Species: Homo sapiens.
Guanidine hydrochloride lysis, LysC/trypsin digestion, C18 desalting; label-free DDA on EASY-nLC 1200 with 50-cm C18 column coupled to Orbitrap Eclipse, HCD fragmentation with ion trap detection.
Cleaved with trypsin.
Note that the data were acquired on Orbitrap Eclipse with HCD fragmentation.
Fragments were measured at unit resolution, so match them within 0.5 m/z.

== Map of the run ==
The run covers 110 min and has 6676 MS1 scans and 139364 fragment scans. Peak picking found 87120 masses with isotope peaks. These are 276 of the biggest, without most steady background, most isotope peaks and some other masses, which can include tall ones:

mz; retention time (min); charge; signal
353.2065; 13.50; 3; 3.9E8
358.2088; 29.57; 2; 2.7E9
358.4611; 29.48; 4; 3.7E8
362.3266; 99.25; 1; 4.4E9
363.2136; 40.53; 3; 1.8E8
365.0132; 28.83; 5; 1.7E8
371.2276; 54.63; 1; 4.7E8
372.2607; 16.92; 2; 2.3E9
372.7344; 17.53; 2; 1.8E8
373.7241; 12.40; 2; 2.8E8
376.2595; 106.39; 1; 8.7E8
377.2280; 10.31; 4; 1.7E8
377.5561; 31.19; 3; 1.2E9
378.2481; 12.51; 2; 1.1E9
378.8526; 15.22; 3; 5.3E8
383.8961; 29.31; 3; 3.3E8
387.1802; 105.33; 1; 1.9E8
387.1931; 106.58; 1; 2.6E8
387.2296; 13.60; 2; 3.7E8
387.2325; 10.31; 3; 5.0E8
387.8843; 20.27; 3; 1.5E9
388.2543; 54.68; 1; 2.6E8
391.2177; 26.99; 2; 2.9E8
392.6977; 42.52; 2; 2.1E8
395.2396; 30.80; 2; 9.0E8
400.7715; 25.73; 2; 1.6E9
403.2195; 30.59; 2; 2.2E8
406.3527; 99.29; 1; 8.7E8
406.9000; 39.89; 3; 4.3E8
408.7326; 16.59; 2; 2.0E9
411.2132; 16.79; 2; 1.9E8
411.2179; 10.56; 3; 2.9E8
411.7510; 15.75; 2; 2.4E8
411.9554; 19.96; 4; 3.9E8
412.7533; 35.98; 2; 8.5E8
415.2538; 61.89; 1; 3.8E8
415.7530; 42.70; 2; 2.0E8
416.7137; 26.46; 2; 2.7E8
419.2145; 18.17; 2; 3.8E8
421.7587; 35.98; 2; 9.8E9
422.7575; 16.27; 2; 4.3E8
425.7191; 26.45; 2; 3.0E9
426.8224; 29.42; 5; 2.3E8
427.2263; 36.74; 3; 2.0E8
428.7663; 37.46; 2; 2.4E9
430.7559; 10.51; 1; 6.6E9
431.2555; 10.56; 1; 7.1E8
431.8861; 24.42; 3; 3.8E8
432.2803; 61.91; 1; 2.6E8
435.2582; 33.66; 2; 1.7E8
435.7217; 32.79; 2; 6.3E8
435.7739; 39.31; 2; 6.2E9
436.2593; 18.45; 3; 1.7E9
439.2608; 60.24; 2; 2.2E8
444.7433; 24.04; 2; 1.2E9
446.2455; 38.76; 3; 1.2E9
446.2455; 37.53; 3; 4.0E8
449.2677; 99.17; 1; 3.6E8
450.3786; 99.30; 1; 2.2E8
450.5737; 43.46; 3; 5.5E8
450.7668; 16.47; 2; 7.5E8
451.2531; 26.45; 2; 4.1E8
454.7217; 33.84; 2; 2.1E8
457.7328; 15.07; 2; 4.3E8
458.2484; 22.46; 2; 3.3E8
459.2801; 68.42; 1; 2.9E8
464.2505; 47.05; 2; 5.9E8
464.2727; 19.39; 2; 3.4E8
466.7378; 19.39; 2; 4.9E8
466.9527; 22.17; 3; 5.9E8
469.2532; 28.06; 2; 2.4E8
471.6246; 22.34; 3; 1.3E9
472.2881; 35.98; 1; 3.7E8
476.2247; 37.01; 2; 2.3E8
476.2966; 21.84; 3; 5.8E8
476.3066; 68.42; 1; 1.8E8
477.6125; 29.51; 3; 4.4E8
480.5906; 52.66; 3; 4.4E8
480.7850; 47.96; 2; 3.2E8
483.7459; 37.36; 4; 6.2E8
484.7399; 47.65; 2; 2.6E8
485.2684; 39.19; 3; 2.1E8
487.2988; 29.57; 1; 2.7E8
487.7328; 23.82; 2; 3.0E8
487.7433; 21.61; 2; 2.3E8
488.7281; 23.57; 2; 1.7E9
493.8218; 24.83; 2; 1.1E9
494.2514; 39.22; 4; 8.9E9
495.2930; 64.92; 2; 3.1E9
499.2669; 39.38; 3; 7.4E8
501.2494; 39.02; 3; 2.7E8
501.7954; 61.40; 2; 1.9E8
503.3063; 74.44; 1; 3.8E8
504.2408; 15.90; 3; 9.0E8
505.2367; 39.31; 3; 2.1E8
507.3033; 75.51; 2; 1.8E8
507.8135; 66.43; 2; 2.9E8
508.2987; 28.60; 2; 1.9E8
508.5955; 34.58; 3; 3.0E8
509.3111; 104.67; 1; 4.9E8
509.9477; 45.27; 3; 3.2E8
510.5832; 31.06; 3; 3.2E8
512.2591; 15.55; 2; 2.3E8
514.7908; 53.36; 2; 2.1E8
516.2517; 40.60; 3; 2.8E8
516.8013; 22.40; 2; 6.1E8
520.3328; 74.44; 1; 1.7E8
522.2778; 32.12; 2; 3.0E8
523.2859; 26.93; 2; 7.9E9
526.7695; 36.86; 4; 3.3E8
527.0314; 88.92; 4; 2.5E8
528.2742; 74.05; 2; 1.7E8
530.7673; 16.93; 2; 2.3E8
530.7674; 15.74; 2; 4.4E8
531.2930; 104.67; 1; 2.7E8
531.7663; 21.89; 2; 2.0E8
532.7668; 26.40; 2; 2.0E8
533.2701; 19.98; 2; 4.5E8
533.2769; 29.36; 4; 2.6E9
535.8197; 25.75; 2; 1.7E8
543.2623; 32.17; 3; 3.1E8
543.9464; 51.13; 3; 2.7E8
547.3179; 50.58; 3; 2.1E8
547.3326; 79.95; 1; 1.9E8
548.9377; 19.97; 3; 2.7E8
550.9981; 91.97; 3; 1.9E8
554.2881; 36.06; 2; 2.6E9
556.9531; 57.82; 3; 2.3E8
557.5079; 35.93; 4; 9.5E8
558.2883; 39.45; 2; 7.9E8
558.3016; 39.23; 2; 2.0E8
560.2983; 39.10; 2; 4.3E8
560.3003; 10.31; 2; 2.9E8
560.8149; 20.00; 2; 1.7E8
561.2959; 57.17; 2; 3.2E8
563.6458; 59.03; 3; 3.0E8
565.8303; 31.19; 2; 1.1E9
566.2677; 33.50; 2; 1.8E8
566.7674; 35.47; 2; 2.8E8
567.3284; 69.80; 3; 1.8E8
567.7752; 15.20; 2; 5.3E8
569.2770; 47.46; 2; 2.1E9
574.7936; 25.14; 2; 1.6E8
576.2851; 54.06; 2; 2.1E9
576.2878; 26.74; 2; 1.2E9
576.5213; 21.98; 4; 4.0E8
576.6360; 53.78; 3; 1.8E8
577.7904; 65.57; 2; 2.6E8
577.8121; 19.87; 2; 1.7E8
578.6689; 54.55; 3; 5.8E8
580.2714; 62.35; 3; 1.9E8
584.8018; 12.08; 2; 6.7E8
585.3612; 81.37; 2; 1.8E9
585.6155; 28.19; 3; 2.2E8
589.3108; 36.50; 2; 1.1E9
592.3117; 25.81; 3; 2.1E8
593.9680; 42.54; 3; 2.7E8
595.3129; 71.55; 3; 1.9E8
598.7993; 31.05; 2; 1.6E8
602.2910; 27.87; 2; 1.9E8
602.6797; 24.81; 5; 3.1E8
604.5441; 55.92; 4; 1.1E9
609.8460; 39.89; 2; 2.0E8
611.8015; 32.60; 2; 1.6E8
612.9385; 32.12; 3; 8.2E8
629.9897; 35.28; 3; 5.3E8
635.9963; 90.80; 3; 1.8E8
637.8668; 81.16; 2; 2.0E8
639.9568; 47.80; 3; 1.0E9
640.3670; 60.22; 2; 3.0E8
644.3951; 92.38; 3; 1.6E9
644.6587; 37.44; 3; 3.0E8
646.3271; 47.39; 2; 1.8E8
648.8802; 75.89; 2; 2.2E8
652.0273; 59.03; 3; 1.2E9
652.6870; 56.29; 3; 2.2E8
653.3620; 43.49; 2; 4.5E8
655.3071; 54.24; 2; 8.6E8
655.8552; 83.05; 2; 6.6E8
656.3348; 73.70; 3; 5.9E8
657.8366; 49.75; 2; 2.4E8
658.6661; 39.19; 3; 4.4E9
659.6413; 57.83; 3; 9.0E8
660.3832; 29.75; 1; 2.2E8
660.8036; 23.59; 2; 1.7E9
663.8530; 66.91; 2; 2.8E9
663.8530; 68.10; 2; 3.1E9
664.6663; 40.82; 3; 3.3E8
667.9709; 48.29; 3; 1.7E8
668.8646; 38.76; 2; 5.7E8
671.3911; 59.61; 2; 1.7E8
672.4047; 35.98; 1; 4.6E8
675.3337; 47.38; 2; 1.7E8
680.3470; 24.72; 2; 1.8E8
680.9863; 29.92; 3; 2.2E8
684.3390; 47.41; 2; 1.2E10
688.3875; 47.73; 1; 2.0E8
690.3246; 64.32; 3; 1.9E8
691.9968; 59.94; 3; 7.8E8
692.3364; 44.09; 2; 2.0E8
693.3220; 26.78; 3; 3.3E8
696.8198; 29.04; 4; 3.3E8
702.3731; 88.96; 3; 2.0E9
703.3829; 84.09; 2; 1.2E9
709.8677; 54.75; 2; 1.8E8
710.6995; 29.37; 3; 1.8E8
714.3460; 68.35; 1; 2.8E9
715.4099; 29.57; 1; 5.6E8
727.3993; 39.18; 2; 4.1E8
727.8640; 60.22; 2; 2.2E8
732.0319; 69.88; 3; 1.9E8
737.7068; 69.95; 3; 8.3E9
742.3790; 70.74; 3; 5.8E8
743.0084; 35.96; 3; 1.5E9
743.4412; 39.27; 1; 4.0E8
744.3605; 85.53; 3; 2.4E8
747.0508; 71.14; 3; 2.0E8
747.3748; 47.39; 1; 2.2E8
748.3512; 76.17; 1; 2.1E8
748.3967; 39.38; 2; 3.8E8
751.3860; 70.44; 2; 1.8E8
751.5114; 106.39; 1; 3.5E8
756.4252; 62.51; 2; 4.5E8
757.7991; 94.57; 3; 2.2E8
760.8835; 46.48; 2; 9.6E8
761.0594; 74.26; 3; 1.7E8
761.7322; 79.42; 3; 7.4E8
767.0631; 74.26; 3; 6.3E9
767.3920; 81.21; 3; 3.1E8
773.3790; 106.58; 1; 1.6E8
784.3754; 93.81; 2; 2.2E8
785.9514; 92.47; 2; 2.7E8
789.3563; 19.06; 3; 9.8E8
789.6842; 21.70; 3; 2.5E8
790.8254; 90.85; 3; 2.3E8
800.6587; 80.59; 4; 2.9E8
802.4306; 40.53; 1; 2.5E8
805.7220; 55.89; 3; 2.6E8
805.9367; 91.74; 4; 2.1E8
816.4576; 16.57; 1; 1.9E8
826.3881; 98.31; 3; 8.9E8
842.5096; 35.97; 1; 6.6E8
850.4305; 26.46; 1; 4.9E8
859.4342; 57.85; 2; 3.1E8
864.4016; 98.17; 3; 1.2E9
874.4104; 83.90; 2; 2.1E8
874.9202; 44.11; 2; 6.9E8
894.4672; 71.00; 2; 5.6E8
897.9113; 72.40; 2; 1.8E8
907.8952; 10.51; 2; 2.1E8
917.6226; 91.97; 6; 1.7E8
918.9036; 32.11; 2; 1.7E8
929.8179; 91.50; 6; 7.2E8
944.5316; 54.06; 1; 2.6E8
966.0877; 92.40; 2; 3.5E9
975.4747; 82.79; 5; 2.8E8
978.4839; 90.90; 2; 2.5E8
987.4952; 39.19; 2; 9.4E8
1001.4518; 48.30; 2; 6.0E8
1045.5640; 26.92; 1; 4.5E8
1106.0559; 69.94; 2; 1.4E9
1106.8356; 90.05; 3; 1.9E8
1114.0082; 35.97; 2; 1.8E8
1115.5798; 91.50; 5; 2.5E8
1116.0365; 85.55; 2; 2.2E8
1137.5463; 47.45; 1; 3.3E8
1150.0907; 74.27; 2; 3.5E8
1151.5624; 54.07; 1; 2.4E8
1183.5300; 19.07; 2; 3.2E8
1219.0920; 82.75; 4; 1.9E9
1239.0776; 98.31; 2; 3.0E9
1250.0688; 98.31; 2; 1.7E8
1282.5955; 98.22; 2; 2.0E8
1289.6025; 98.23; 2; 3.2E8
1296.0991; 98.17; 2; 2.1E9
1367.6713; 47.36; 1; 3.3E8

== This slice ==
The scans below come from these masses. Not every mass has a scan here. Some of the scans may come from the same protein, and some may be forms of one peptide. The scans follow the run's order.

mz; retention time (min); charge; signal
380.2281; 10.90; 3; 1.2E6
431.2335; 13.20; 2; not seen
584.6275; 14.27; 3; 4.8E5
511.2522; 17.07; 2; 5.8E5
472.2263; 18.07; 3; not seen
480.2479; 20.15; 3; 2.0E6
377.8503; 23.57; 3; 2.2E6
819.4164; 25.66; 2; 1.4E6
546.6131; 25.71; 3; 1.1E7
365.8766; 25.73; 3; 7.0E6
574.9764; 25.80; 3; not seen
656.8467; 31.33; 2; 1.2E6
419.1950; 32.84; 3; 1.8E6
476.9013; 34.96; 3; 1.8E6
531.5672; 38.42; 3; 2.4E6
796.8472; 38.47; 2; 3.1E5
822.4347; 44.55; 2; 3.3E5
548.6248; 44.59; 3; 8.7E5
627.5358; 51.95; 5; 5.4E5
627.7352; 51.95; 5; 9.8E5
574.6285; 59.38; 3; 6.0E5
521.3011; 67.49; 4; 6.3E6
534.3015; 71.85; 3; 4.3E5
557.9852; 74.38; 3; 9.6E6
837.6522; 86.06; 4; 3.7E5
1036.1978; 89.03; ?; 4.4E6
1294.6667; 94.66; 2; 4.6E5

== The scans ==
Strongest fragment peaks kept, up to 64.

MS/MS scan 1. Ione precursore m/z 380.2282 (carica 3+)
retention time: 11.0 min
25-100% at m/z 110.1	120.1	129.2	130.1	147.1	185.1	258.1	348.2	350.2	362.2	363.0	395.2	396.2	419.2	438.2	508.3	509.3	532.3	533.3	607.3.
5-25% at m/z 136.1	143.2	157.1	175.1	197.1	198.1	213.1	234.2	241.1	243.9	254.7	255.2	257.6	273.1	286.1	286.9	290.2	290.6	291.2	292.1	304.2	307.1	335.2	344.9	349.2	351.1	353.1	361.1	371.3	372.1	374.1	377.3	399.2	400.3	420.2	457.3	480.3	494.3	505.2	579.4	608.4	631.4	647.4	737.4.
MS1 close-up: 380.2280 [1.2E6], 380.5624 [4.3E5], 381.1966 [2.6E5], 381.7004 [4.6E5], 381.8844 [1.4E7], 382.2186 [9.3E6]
Peak labels: Imm-H (110.1); y1-H2O+ (129.2); y1+ (147.1); b3++ (198.1); y2+ (234.2); b2-NH3+ or b6+++ (241.1); b4++ (254.7); b2+ (258.1); y3-H2O+ (273.1); y3+ (291.2); b5++ (304.2); y4+ (348.2); b3+ (395.2); y5+ (419.2); y5+ 13C (420.2); a4+ (480.3); b4+ (508.3); b4+ 13C (509.3); y6+ (532.3); b5+ (607.3); b5+ 13C (608.4); y7+ (631.4)
Interpretation: TRHLVLAGGSK
Chance of being right: 0.99
From: Transcription elongation factor SPT5 (SUPT5H, O00267)

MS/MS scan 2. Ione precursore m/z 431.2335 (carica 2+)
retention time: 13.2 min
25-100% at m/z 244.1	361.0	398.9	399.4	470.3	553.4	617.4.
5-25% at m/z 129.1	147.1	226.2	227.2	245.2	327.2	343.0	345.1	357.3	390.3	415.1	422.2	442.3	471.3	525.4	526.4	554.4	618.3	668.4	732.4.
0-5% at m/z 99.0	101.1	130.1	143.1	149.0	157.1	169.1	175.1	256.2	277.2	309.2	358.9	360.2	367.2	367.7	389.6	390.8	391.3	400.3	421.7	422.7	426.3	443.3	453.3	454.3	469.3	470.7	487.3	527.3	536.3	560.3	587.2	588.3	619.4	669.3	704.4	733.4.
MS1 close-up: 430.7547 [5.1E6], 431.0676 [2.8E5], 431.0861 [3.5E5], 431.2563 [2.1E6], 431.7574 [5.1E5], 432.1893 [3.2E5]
Peak labels: y1-H2O+ (129.1); y1+ (147.1); b2-H2O+ or y2-H2O+ (226.2); y2+ or b2+ (244.1); y3+ (357.3); y4+ (471.3)
Interpretation: SRM[+15.9949]NLPK
Chance of being right: 0.98
From: Conserved oligomeric Golgi complex subunit 2 (COG2, Q14746)

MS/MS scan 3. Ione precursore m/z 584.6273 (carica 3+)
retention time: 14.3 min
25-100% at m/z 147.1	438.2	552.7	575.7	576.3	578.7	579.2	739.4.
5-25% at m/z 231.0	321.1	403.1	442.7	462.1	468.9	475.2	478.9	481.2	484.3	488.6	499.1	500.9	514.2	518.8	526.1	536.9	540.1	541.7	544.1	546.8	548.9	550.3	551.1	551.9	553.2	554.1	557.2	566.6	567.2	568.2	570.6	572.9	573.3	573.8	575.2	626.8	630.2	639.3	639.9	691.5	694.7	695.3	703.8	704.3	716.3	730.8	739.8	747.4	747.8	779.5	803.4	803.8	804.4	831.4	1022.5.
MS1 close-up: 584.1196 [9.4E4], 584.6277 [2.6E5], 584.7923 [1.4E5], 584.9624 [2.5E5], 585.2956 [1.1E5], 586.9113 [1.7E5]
Peak labels: y1+ (147.1); a2+ (231.0); y4+ (475.2); b8++ (518.8); y9++ (548.9); p-H2O+++ (578.7); y10++ (626.8); b10++ or b5-NH3+ (639.3); b11++ (703.8); y6+ (716.3); b12++ (739.4); y12++ (747.4); y7+ (831.4)
Interpretation: EELQRQHDQLEAQK
Chance of being right: 0.99
From: Nucleobindin-2 (NUCB2, P80303)

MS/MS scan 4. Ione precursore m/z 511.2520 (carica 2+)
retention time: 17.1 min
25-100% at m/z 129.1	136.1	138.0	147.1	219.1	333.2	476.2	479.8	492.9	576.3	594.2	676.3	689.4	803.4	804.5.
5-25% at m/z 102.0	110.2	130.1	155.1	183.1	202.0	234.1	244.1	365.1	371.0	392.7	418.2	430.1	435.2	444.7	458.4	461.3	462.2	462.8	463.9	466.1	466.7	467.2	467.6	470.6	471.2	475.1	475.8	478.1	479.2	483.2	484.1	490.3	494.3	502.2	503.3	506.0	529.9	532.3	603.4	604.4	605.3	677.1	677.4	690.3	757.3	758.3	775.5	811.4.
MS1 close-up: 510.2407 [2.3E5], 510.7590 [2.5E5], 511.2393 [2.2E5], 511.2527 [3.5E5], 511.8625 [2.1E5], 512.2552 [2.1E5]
Peak labels: y1-H2O+ (129.1); y1+ (147.1); b2+ (219.1); y2+ (234.1); y3+ or b3+ (333.2); y4+ (461.3); y8++ (475.8); p-H2O++ (502.2); y5+ (576.3); y6+ (689.4); y6+ 13C (690.3); y7+ (803.4); y7+ 13C (804.5)
Interpretation: AM[+15.9949]NLDQVSK
Chance of being right: 0.99
From: Transcriptional enhancer factor TEF-5 (TEAD3, Q99594)

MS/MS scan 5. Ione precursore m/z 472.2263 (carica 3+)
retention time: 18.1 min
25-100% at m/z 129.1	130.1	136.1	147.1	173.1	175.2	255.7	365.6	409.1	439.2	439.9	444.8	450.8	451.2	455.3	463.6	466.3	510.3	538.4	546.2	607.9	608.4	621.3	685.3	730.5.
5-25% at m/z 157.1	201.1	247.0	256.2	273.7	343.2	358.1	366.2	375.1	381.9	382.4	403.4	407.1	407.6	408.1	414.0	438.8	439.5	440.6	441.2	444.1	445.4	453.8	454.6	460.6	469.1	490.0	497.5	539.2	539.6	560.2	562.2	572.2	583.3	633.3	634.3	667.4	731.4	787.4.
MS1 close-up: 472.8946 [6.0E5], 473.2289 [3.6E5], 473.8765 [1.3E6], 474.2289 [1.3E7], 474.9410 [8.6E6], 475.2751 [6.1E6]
Peak labels: y1-H2O+ (157.1); y1+ (175.2); b6++ (343.2); y6++ (365.6); y3+ (409.1); b4+ or y7++ (439.2); p-H2O+++ (466.3); b5+ (538.4); b5+ 13C (539.2); y4+ (546.2); y5+ (633.3); b6+ (685.3); y6+ (730.5); y6+ 13C (731.4)
Interpretation: [-17.0265]-QRNGVM[+15.9949]PSHFSR
Chance of being right: 0.99
From: Small ribosomal subunit protein eS19 (RPS19, P39019)

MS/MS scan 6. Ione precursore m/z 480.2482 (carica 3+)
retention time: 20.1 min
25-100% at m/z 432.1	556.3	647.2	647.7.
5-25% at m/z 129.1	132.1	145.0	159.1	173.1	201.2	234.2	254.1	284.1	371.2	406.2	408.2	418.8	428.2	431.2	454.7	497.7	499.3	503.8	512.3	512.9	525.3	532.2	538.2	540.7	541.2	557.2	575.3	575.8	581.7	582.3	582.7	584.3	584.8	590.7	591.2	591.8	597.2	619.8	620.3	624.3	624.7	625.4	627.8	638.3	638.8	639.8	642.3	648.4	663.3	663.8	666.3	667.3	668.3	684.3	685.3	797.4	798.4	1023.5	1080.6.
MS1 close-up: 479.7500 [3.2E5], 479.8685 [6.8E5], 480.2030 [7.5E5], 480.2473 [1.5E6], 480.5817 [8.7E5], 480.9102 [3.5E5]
Peak labels: y1-H2O+ (129.1); a2+ (173.1); b2+ (201.2); y2+ (234.2); b3-H2O+ (254.1); y3+ (371.2); y4+ (428.2); y9-H2O++ (454.7); y5+ (499.3); y10++ (512.3); y6-H2O+ (538.2); y11++ (540.7); y6+ (556.3); y6+ 13C (557.2); y12-H2O++ (575.3); y12++ (584.3); y13++ (619.8); b7-H2O+ (624.3); b14-NH3++ or b14-H2O++ (638.3); b7+ (642.3); b14++ (647.2); y14++ (663.3); y7-H2O+ (666.3); y7-NH3+ (667.3); y7-NH3+ 13C (668.3); y7+ (684.3); y7+ 13C (685.3); y8+ (797.4); y8+ 13C (798.4); y10+ (1023.5); y11+ (1080.6)
Interpretation: ISASGPELQGAGHSK
Chance of being right: 0.99
From: Neuroblast differentiation-associated protein AHNAK (AHNAK, Q09666)

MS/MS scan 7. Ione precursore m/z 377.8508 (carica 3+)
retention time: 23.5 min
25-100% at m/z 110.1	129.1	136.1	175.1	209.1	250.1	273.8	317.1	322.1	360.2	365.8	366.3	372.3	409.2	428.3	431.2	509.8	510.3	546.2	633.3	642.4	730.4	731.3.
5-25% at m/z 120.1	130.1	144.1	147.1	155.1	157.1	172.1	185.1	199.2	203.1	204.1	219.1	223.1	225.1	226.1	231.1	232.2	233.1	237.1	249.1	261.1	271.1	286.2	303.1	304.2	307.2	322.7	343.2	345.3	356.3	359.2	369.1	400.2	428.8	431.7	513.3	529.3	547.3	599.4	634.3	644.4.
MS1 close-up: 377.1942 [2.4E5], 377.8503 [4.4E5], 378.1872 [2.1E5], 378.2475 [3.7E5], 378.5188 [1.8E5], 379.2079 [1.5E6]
Against scan 5, the neutral mass is about 283.13 Da lighter. Recurring here: that scan's y1+, y3+, y4+, y5+, y6+ and y6++.
Peak labels: Imm-H (110.1); Imm-F (120.1); a2+ (144.1); y1-H2O+ (157.1); b2+ (172.1); y1+ (175.1); b5++ (250.1); b3+ (271.1); y4++ (273.8); y5++ (317.1); y6++ (365.8); y3+ (409.2); y7++ (431.2); y4-NH3+ (529.3); y4+ (546.2); y5+ (633.3); y5+ 13C (634.3); y6+ (730.4); y6+ 13C (731.3)
Interpretation: NGVMPSHFSR
Chance of being right: 0.99
From: Small ribosomal subunit protein eS19 (RPS19, P39019)

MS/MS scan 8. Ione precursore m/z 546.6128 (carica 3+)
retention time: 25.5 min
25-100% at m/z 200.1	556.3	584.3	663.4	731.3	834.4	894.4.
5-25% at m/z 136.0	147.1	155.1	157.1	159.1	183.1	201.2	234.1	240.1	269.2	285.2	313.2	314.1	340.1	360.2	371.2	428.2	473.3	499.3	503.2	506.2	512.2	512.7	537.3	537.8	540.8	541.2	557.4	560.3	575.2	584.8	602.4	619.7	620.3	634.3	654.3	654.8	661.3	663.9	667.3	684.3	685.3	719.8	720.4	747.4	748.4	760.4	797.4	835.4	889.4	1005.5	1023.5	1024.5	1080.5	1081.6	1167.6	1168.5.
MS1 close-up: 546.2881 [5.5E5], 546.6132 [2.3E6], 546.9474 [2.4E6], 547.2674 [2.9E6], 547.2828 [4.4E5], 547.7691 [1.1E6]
Against scan 6, the neutral mass is about 199.09 Da heavier. The peaks in common include that scan's y7+, y8+, y10+, y10++, y11+, y12++, y13++ and y14++.
Peak labels: y1+ (147.1); b4++ (157.1); b3+ (200.1); y2+ (234.1); a4+ (285.2); b4+ (313.2); y3+ (371.2); y4+ (428.2); y5+ (499.3); y10++ (512.2); y6+ (556.3); y6+ 13C (557.4); y12++ (584.3); y13++ (619.7); b15++ (634.3); y14-H2O++ (654.3); y14++ (663.4); y7-NH3+ (667.3); y7+ (684.3); y7+ 13C (685.3); y15++ (720.4); y8+ (797.4); y10-H2O+ (1005.5); y10+ (1023.5); y10+ 13C (1024.5); y11+ (1080.5); y11+ 13C (1081.6); y12+ (1167.6); y12+ 13C (1168.5)
Interpretation: AGAISASGPELQGAGHSK
Chance of being right: 0.99
From: Neuroblast differentiation-associated protein AHNAK (AHNAK, Q09666)

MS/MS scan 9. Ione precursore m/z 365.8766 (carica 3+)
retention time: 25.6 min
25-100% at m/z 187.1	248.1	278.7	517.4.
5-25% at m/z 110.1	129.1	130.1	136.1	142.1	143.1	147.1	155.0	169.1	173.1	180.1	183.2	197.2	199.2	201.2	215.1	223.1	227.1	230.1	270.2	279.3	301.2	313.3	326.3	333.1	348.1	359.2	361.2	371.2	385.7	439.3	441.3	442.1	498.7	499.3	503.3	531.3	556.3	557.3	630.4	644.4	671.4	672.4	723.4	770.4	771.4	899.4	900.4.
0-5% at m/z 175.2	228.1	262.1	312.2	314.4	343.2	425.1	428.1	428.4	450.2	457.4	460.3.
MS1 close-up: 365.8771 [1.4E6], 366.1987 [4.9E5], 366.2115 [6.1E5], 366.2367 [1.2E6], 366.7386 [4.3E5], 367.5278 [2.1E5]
Peak labels: y1-H2O+ (129.1); y1+ (147.1); a2+ (169.1); b2+ (197.2); y2-NH3+ (227.1); y5++ (278.7); y3+ (301.2); b3+ (326.3); y9+++ (333.1); y7++ (385.7); b4+ (425.1); y4-H2O+ (439.3); y8-H2O++ (441.3); y8++ (450.2); y4+ (457.4); y9++ (498.7); y5+ (556.3); y5+ 13C (557.3); y6+ (671.4); y6+ 13C (672.4); y7+ (770.4); y7+ 13C (771.4); y8+ (899.4); y8+ 13C (900.4)
Interpretation: VPEVDVRGPK
Chance of being right: 0.99
From: Neuroblast differentiation-associated protein AHNAK (AHNAK, Q09666)

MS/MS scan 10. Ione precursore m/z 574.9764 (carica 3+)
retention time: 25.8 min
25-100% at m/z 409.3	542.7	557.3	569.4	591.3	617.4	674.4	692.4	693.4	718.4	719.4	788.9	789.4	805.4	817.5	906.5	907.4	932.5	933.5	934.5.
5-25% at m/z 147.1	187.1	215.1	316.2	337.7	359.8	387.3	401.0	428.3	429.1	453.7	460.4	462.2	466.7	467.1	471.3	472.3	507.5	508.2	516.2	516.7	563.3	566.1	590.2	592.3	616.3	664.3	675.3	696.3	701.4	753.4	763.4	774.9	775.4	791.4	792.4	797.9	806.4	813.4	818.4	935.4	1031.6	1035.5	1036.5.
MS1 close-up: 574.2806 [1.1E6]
Peak labels: y1+ (147.1); y7++ (359.8); y8++ (409.3); b4+ (428.3); b8++ (453.7); y9++ (466.7); y10++ (516.2); b5+ (591.3); b5+ 13C (592.3); y6+ (617.4); b6-H2O+ (674.4); b6+ (692.4); b6+ 13C (693.4); y7-NH3+ (701.4); y7+ (718.4); y7+ 13C (719.4); b14++ (753.4); b15++ (789.4); b7+ (791.4); b7+ 13C (792.4); y8+ (817.5); y8+ 13C (818.4); b8+ (906.5); b8+ 13C (907.4); y9+ (932.5); y9+ 13C (933.5); y10+ (1031.6)
Interpretation: RVTAYTVDVTGREGAK
Chance of being right: 0.99
From: Neuroblast differentiation-associated protein AHNAK (AHNAK, Q09666)

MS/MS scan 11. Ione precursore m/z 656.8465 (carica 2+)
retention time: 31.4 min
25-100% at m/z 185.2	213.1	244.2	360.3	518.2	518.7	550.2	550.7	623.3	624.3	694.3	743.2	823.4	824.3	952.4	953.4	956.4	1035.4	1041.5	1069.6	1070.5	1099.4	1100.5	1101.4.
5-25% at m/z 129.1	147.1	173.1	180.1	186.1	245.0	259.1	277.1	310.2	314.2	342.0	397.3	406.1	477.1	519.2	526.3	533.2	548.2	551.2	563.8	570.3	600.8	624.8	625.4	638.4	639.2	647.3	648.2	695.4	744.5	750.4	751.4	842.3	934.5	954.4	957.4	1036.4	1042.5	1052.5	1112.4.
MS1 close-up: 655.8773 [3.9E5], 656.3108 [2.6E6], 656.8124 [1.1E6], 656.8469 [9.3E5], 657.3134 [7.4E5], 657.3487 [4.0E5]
Peak labels: y1-H2O+ (129.1); y1+ (147.1); y2+ (244.2); y10++ (563.8); y5+ (570.3); b7+ (743.2); b8+ (842.3); b9+ (956.4); b9+ 13C (957.4); b10-NH3+ (1052.5); y9+ (1069.6); y9+ 13C (1070.5)
Interpretation: GEGREVDVNLPK
Chance of being right: 0.90
From: Neuroblast differentiation-associated protein AHNAK (AHNAK, Q09666)

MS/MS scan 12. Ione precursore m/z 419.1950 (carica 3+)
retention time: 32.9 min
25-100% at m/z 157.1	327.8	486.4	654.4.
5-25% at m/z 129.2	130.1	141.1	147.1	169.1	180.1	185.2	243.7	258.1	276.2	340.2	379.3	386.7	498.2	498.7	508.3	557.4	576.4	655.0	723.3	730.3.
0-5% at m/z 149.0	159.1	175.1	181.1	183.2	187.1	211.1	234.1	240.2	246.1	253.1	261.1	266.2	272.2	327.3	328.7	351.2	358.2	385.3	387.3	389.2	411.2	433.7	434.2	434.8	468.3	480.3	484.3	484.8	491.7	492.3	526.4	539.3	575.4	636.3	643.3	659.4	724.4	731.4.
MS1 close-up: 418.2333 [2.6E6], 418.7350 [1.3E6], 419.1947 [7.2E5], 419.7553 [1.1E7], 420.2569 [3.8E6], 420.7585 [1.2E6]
Peak labels: y1+ (147.1); y2+ (261.1); b2+ (276.2); b3-H2O+ (387.3); y3+ (389.2); y4+ (486.4); b8++ (498.2)
Interpretation: QFEHLDPQNQ
Chance of being right: 0.85
Lower-ranked matches: SWDHSEELPR (0.05)
From: Nucleobindin-1 (NUCB1, Q02818)

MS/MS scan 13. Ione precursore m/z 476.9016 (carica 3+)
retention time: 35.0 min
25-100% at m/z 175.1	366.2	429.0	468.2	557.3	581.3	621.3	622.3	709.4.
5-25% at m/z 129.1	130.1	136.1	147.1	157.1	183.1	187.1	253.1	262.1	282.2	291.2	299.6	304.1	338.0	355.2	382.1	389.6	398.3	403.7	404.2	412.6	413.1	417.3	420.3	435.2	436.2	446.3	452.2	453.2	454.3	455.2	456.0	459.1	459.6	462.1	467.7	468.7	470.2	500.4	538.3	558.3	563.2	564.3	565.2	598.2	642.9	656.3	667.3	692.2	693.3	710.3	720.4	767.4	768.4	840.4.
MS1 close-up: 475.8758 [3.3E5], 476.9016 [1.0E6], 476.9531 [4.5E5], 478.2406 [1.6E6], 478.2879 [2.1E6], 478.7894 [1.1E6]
Peak labels: y1-H2O+ (157.1); y1+ (175.1); b2+ (253.1); b5++ (291.2); y2+ (304.1); b6++ (355.2); b3+ (366.2); y3+ (417.3); b4-H2O+ (435.2); b4+ (453.2); b10++ or b5-H2O+ (563.2); b5+ (581.3); y5+ (621.3); y5+ 13C (622.3); b6+ (709.4); b6+ 13C (710.3); y6+ (720.4)
Interpretation: DHLSQQVGM[+15.9949]LER
Chance of being right: 0.99
From: FYVE and coiled-coil domain-containing protein 1 (FYCO1, Q9BQS8)

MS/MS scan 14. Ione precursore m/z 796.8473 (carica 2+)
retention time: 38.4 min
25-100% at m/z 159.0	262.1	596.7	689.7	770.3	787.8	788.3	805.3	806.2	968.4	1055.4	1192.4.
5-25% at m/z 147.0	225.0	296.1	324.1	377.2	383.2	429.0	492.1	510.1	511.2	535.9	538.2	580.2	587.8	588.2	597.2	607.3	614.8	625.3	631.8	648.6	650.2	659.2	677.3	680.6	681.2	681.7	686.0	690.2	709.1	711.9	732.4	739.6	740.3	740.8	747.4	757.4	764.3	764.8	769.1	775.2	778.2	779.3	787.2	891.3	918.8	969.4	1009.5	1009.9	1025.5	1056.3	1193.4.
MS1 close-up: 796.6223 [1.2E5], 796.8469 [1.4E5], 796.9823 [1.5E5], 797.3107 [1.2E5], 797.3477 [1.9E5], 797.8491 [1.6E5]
Peak labels: y1+ (147.0); Imm-W (159.0); y2+ (262.1); y3+ (377.2); b3-H2O+ (383.2); y4+ (492.1); b4+ (538.2); y10++ (596.7); b5-H2O+ (607.3); b5+ (625.3); y11++ (689.7); y12++ (740.3); b6-H2O+ (770.3); p-H2O++ (787.8); y7+ (805.3); y7+ 13C (806.2); y8+ (968.4); y8+ 13C (969.4); y9+ (1055.4); y9+ 13C (1056.3); y10+ (1192.4); y10+ 13C (1193.4)
Interpretation: LTWHSYPSEDDDK
Chance of being right: 0.99
From: Chromobox protein homolog 1 (CBX1, P83916)

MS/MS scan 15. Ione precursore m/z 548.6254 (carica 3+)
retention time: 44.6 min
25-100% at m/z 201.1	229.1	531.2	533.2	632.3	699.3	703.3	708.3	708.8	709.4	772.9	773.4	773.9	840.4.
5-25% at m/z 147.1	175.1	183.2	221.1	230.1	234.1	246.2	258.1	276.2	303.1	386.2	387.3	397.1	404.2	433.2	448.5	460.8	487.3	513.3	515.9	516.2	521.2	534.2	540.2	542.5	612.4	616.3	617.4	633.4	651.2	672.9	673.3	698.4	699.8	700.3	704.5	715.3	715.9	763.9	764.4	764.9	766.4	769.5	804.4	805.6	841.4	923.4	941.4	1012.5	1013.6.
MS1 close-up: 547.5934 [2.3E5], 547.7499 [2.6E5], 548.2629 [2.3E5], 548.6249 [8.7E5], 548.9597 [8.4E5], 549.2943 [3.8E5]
Peak labels: y1+ (147.1); a2+ (201.1); b2+ (229.1); y2-H2O+ (258.1); y2+ (276.2); y3-H2O+ (386.2); y3+ (404.2); y14+++ (515.9); y4-NH3+ (516.2); y4+ (533.2); y4+ 13C (534.2); y11++ (616.3); y5+ (632.3); y5+ 13C (633.4); y12++ (672.9); b6+ (698.4); y6+ (703.3); y6+ 13C (704.5); y13++ (708.3); b7+ (769.5); y14++ (772.9); y7+ (804.4); y7+ 13C (805.6); b8+ (840.4); b8+ 13C (841.4); b9-H2O+ (923.4); b9+ (941.4); b10+ (1012.5)
Interpretation: VEALREAATAVEQEK
Chance of being right: 0.99
From: BAG family molecular chaperone regulator 2 (BAG2, O95816)

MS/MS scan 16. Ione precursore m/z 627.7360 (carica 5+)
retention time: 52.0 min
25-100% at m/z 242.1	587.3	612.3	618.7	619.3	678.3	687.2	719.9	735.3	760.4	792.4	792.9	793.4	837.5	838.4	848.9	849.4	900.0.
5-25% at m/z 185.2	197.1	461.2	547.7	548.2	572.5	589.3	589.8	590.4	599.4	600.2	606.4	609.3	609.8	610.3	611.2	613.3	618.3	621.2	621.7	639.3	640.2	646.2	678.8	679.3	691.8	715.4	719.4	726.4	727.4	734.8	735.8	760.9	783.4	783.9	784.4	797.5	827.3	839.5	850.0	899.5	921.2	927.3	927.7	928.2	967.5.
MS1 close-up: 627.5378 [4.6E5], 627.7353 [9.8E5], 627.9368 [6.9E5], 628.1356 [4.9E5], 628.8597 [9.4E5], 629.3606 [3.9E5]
Peak labels: b3+ (242.1); y5+ (612.3); y12++ (678.3); b15++ (719.9); y14++ (792.4); y7+ (837.5); y15++ (848.9); y16++ (899.5); b10+ (967.5)
Interpretation: AAVLGENGRVLAGQTLDINM[+15.9949]AGEPKPDRPK selected as M+1
Chance of being right: 0.90
From: RNA-binding protein Raly (RALY, Q9UKM9)

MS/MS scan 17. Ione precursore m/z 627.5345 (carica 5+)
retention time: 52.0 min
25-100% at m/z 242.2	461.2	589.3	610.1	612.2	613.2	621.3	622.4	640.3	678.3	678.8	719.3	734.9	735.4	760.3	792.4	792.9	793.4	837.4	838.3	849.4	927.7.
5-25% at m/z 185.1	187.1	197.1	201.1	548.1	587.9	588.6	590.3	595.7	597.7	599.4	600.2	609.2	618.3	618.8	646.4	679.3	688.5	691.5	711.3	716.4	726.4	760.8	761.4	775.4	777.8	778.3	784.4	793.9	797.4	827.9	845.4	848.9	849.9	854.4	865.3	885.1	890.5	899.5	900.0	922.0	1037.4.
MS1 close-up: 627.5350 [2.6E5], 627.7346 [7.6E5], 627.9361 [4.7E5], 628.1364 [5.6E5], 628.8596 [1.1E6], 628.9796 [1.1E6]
Peak labels: b3+ (242.2); y5+ (612.2); y12++ (678.3); b15++ (719.3); y13++ (734.9); y14++ (792.4); y7+ (837.4); y15++ (849.4); y24+++ (865.3); b18++ or y16-H2O++ (890.5); y16++ (899.5)
Interpretation: AAVLGENGRVLAGQTLDINM[+15.9949]AGEPKPDRPK
Chance of being right: 0.90
From: RNA-binding protein Raly (RALY, Q9UKM9)

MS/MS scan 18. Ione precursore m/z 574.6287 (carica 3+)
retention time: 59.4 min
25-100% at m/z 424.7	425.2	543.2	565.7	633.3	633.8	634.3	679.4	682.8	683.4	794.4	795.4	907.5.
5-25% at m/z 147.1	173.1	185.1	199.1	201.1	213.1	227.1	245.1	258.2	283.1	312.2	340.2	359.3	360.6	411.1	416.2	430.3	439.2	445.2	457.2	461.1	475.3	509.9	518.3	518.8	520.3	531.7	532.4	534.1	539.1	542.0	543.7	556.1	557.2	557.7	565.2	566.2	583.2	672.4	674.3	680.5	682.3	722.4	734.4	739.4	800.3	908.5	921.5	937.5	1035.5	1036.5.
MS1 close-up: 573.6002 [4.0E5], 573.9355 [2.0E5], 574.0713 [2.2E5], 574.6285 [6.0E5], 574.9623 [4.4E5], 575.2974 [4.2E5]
Peak labels: y1+ (147.1); b2-H2O+ (227.1); b2+ (245.1); b3-H2O+ or y6++ (340.2); b4-H2O+ (439.2); y4+ (445.2); b4+ (457.2); y9++ (518.3); y5+ (532.4); y11++ (633.3); y6+ (679.4); y6+ 13C (680.5); y12++ (682.8); y13++ (739.4); y7+ (794.4); y7+ 13C (795.4); y8+ (907.5); y8+ 13C (908.5); y9+ (1035.5); y9+ 13C (1036.5)
Interpretation: EDIVTEQIDFSAARK
Chance of being right: 0.99
From: PALM2-AKAP2 fusion protein (PALM2AKAP2, Q9Y2D5)

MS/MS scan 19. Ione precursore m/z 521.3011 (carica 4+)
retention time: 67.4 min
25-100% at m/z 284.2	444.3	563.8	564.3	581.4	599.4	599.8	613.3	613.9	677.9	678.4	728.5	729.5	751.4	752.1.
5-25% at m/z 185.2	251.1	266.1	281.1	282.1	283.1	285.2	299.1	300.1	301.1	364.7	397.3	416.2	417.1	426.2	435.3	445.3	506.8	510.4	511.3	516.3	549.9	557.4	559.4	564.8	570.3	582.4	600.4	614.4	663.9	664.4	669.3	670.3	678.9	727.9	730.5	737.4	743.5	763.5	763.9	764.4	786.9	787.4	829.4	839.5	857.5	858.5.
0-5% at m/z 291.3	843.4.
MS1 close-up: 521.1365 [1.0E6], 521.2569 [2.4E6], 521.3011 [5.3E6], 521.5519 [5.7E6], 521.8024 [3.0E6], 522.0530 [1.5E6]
Peak labels: y2+ (284.2); y5++ (291.3); y6++ (364.7); y3+ (397.3); b4-H2O+ (426.2); b4+ (444.3); b4+ 13C (445.3); b9++ (506.8); y4+ (510.4); y4+ 13C (511.3); b5+ (557.4); b10++ (563.8); y5+ (581.4); y5+ 13C (582.4); b11++ (613.3); b12++ (677.9); y12++ (727.9); y6+ (728.5); y6+ 13C (729.5); b7+ (743.5); b13++ (751.4); y13++ (763.9); b14++ (787.4); y7-H2O+ (839.5); b15++ (843.4); y7+ (857.5); y7+ 13C (858.5)
Interpretation: RVTSIADRLNVEFALIHK
Chance of being right: 0.99
From: Ribose-phosphate pyrophosphokinase 2 (PRPS2, P11908)

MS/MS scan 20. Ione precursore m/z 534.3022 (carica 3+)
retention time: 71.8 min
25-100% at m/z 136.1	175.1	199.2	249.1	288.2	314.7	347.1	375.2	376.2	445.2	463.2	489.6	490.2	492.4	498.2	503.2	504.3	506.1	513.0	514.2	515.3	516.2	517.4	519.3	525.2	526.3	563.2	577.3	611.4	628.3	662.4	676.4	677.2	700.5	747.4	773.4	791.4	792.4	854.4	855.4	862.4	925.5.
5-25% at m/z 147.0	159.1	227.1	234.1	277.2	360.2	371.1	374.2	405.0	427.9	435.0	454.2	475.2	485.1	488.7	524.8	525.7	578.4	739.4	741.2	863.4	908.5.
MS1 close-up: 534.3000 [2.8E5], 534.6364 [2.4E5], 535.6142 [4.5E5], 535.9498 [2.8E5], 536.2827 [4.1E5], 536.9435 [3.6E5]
Peak labels: y1+ (147.0); a2+ (199.2); b2+ (227.1); y2+ (234.1); y3+ (347.1); y7++ (374.2); b7++ (427.9); b8-H2O++ (454.2); b8++ (463.2); b4+ (498.2); b9++ (513.0); b10++ (563.2); y5+ (577.3); y5+ 13C (578.4); b5+ (611.4); b11++ (628.3); y6+ (676.4); y6+ 13C (677.2); b6+ (739.4); y7+ (747.4); b7+ (854.4); b7+ 13C (855.4); y8+ (862.4); y8+ 13C (863.4); b8-NH3+ (908.5); b8+ (925.5)
Interpretation: IIRDLQDAVTELSK
Chance of being right: 0.99
From: FYVE and coiled-coil domain-containing protein 1 (FYCO1, Q9BQS8)

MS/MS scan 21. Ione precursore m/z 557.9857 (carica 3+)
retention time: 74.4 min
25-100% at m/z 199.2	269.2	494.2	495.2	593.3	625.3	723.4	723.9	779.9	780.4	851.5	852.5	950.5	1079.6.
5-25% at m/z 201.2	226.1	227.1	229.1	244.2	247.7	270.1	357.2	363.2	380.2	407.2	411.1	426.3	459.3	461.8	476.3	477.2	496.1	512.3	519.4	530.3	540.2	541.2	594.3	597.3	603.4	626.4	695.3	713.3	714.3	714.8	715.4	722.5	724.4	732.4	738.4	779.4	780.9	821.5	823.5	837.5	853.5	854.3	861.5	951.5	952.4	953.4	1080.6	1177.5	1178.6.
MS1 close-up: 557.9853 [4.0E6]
Peak labels: a2+ (199.2); b2+ (227.1); y4++ or b4-H2O++ (247.7); y2+ (269.2); y3-NH3+ (380.2); y7++ (411.1); b7++ (426.3); y4+ (494.2); b4+ (512.3); b9++ (540.2); y5+ (593.3); y5+ 13C (594.3); b5+ (625.3); b5+ 13C (626.4); b6+ or y6+ (722.5); y12++ (723.4); y13++ (780.4); y7+ (821.5); b7+ (851.5); b7+ 13C (852.5); b8+ or y8+ (950.5); b9+ (1079.6); b9+ 13C (1080.6); b10+ (1178.6)
Interpretation: LLERLPEVEVPQHL
Chance of being right: 0.99
From: Nucleobindin-1 (NUCB1, Q02818)

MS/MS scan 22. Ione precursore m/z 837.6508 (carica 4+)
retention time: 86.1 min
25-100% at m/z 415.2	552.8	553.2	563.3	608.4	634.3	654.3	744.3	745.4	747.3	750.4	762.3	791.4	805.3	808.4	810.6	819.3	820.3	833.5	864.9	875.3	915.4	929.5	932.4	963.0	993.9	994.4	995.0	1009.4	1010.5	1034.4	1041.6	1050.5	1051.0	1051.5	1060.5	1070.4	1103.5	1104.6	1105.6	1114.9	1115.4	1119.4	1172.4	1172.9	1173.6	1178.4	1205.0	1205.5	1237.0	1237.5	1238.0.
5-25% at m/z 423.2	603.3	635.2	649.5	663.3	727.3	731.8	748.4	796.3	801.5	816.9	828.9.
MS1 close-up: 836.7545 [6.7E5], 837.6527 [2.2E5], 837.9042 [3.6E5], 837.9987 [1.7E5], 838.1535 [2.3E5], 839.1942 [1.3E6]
Peak labels: y5+ (563.3); y6+ (634.3); y6+ 13C (635.2); b16+++ (663.3); y7+ (762.3); y14-H2O++ (801.5); b13++ or b7-NH3+ (808.4); y14++ (810.6); p-H2O++++ (833.5); b14++ (864.9); y8+ (875.3); b15++ or b23+++ (929.5); b24+++ (963.0); b16++ (994.4); b17++ (1050.5); b18++ (1114.9); y10+ (1119.4); b19++ (1172.4); b20++ (1237.5)
Interpretation: RALEQQVEEM[+15.9949]RTQLEELEDELQATEDAK
Chance of being right: 0.90
From: Myosin-10 (MYH10, P35580)

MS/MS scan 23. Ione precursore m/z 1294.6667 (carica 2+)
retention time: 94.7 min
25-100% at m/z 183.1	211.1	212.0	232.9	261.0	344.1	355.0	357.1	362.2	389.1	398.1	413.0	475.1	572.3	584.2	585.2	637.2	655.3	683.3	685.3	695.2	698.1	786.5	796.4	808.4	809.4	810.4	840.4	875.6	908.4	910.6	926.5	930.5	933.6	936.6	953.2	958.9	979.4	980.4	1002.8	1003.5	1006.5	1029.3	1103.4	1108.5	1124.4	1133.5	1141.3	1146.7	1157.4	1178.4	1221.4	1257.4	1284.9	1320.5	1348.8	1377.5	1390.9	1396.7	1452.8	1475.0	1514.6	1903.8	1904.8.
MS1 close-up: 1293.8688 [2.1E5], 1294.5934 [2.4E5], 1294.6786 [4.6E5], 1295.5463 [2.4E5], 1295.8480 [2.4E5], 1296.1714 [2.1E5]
Peak labels: a2+ (183.1); b2+ (211.1); b5+ (584.2); y6+ (637.2); b6+ (685.3); y8+ (809.4); y8+ 13C (810.4); y18++ (875.6); y9+ (908.4); b9+ (926.5); y10+ (979.4); y10+ 13C (980.4); y11+ (1108.5); y23-H2O++ (1124.4); y12+ (1221.4); y13+ (1320.5); y14+ (1377.5); y20+ (1903.8); y20+ 13C (1904.8)
Interpretation: PLLPYTPGSDVAGVIEAVGDNASAFK
Chance of being right: 0.99
From: Quinone oxidoreductase (CRYZ, Q08257)

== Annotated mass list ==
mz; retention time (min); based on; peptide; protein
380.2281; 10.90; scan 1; TRHLVLAGGSK; SUPT5H
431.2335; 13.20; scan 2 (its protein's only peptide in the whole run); SRM[+15.9949]NLPK; COG2 (rests on one peptide)
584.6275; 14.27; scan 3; EELQRQHDQLEAQK; NUCB2
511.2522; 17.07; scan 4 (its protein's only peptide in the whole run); AM[+15.9949]NLDQVSK; TEAD3 (rests on one peptide)
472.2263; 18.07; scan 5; [-17.0265]-QRNGVM[+15.9949]PSHFSR; RPS19
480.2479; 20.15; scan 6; ISASGPELQGAGHSK; AHNAK
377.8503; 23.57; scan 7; NGVMPSHFSR; RPS19
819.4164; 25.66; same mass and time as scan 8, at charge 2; AGAISASGPELQGAGHSK; AHNAK
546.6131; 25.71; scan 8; AGAISASGPELQGAGHSK; AHNAK
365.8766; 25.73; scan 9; VPEVDVRGPK; AHNAK
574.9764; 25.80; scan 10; RVTAYTVDVTGREGAK; AHNAK
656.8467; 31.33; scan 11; GEGREVDVNLPK; AHNAK
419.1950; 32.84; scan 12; QFEHLDPQNQ; NUCB1
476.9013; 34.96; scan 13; DHLSQQVGM[+15.9949]LER; FYCO1
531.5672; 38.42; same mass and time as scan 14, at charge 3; LTWHSYPSEDDDK; CBX1
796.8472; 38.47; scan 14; LTWHSYPSEDDDK; CBX1
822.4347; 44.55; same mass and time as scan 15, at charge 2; VEALREAATAVEQEK; BAG2
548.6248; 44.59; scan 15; VEALREAATAVEQEK; BAG2
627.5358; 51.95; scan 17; AAVLGENGRVLAGQTLDINM[+15.9949]AGEPKPDRPK; RALY
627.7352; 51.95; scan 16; AAVLGENGRVLAGQTLDINM[+15.9949]AGEPKPDRPK selected as M+1; RALY
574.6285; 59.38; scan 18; EDIVTEQIDFSAARK; PALM2AKAP2
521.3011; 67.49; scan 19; RVTSIADRLNVEFALIHK; PRPS2
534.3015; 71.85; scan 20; IIRDLQDAVTELSK; FYCO1
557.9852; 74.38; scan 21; LLERLPEVEVPQHL; NUCB1
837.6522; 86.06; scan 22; RALEQQVEEM[+15.9949]RTQLEELEDELQATEDAK; MYH10
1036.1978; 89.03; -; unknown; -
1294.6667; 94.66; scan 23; PLLPYTPGSDVAGVIEAVGDNASAFK; CRYZ

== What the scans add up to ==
- Scans 5 and 7: 2 peptides of Small ribosomal subunit protein eS19 (RPS19, P39019). These scans cover residues 83-94 of its 145 residues.
- Scans 6, 8, 9, 10 and 11: 5 peptides of Neuroblast differentiation-associated protein AHNAK (AHNAK, Q09666). These scans cover residues 156-171, 226-243, 600-609 and 1269-1280 of its 5890 residues.
- Scans 12 and 21: 2 peptides of Nucleobindin-1 (NUCB1, Q02818). These scans cover residues 137-146 and 448-461 of its 461 residues.
- Scans 13 and 20: 2 peptides of FYVE and coiled-coil domain-containing protein 1 (FYCO1, Q9BQS8). These scans cover residues 13-26 and 544-555 of its 1478 residues.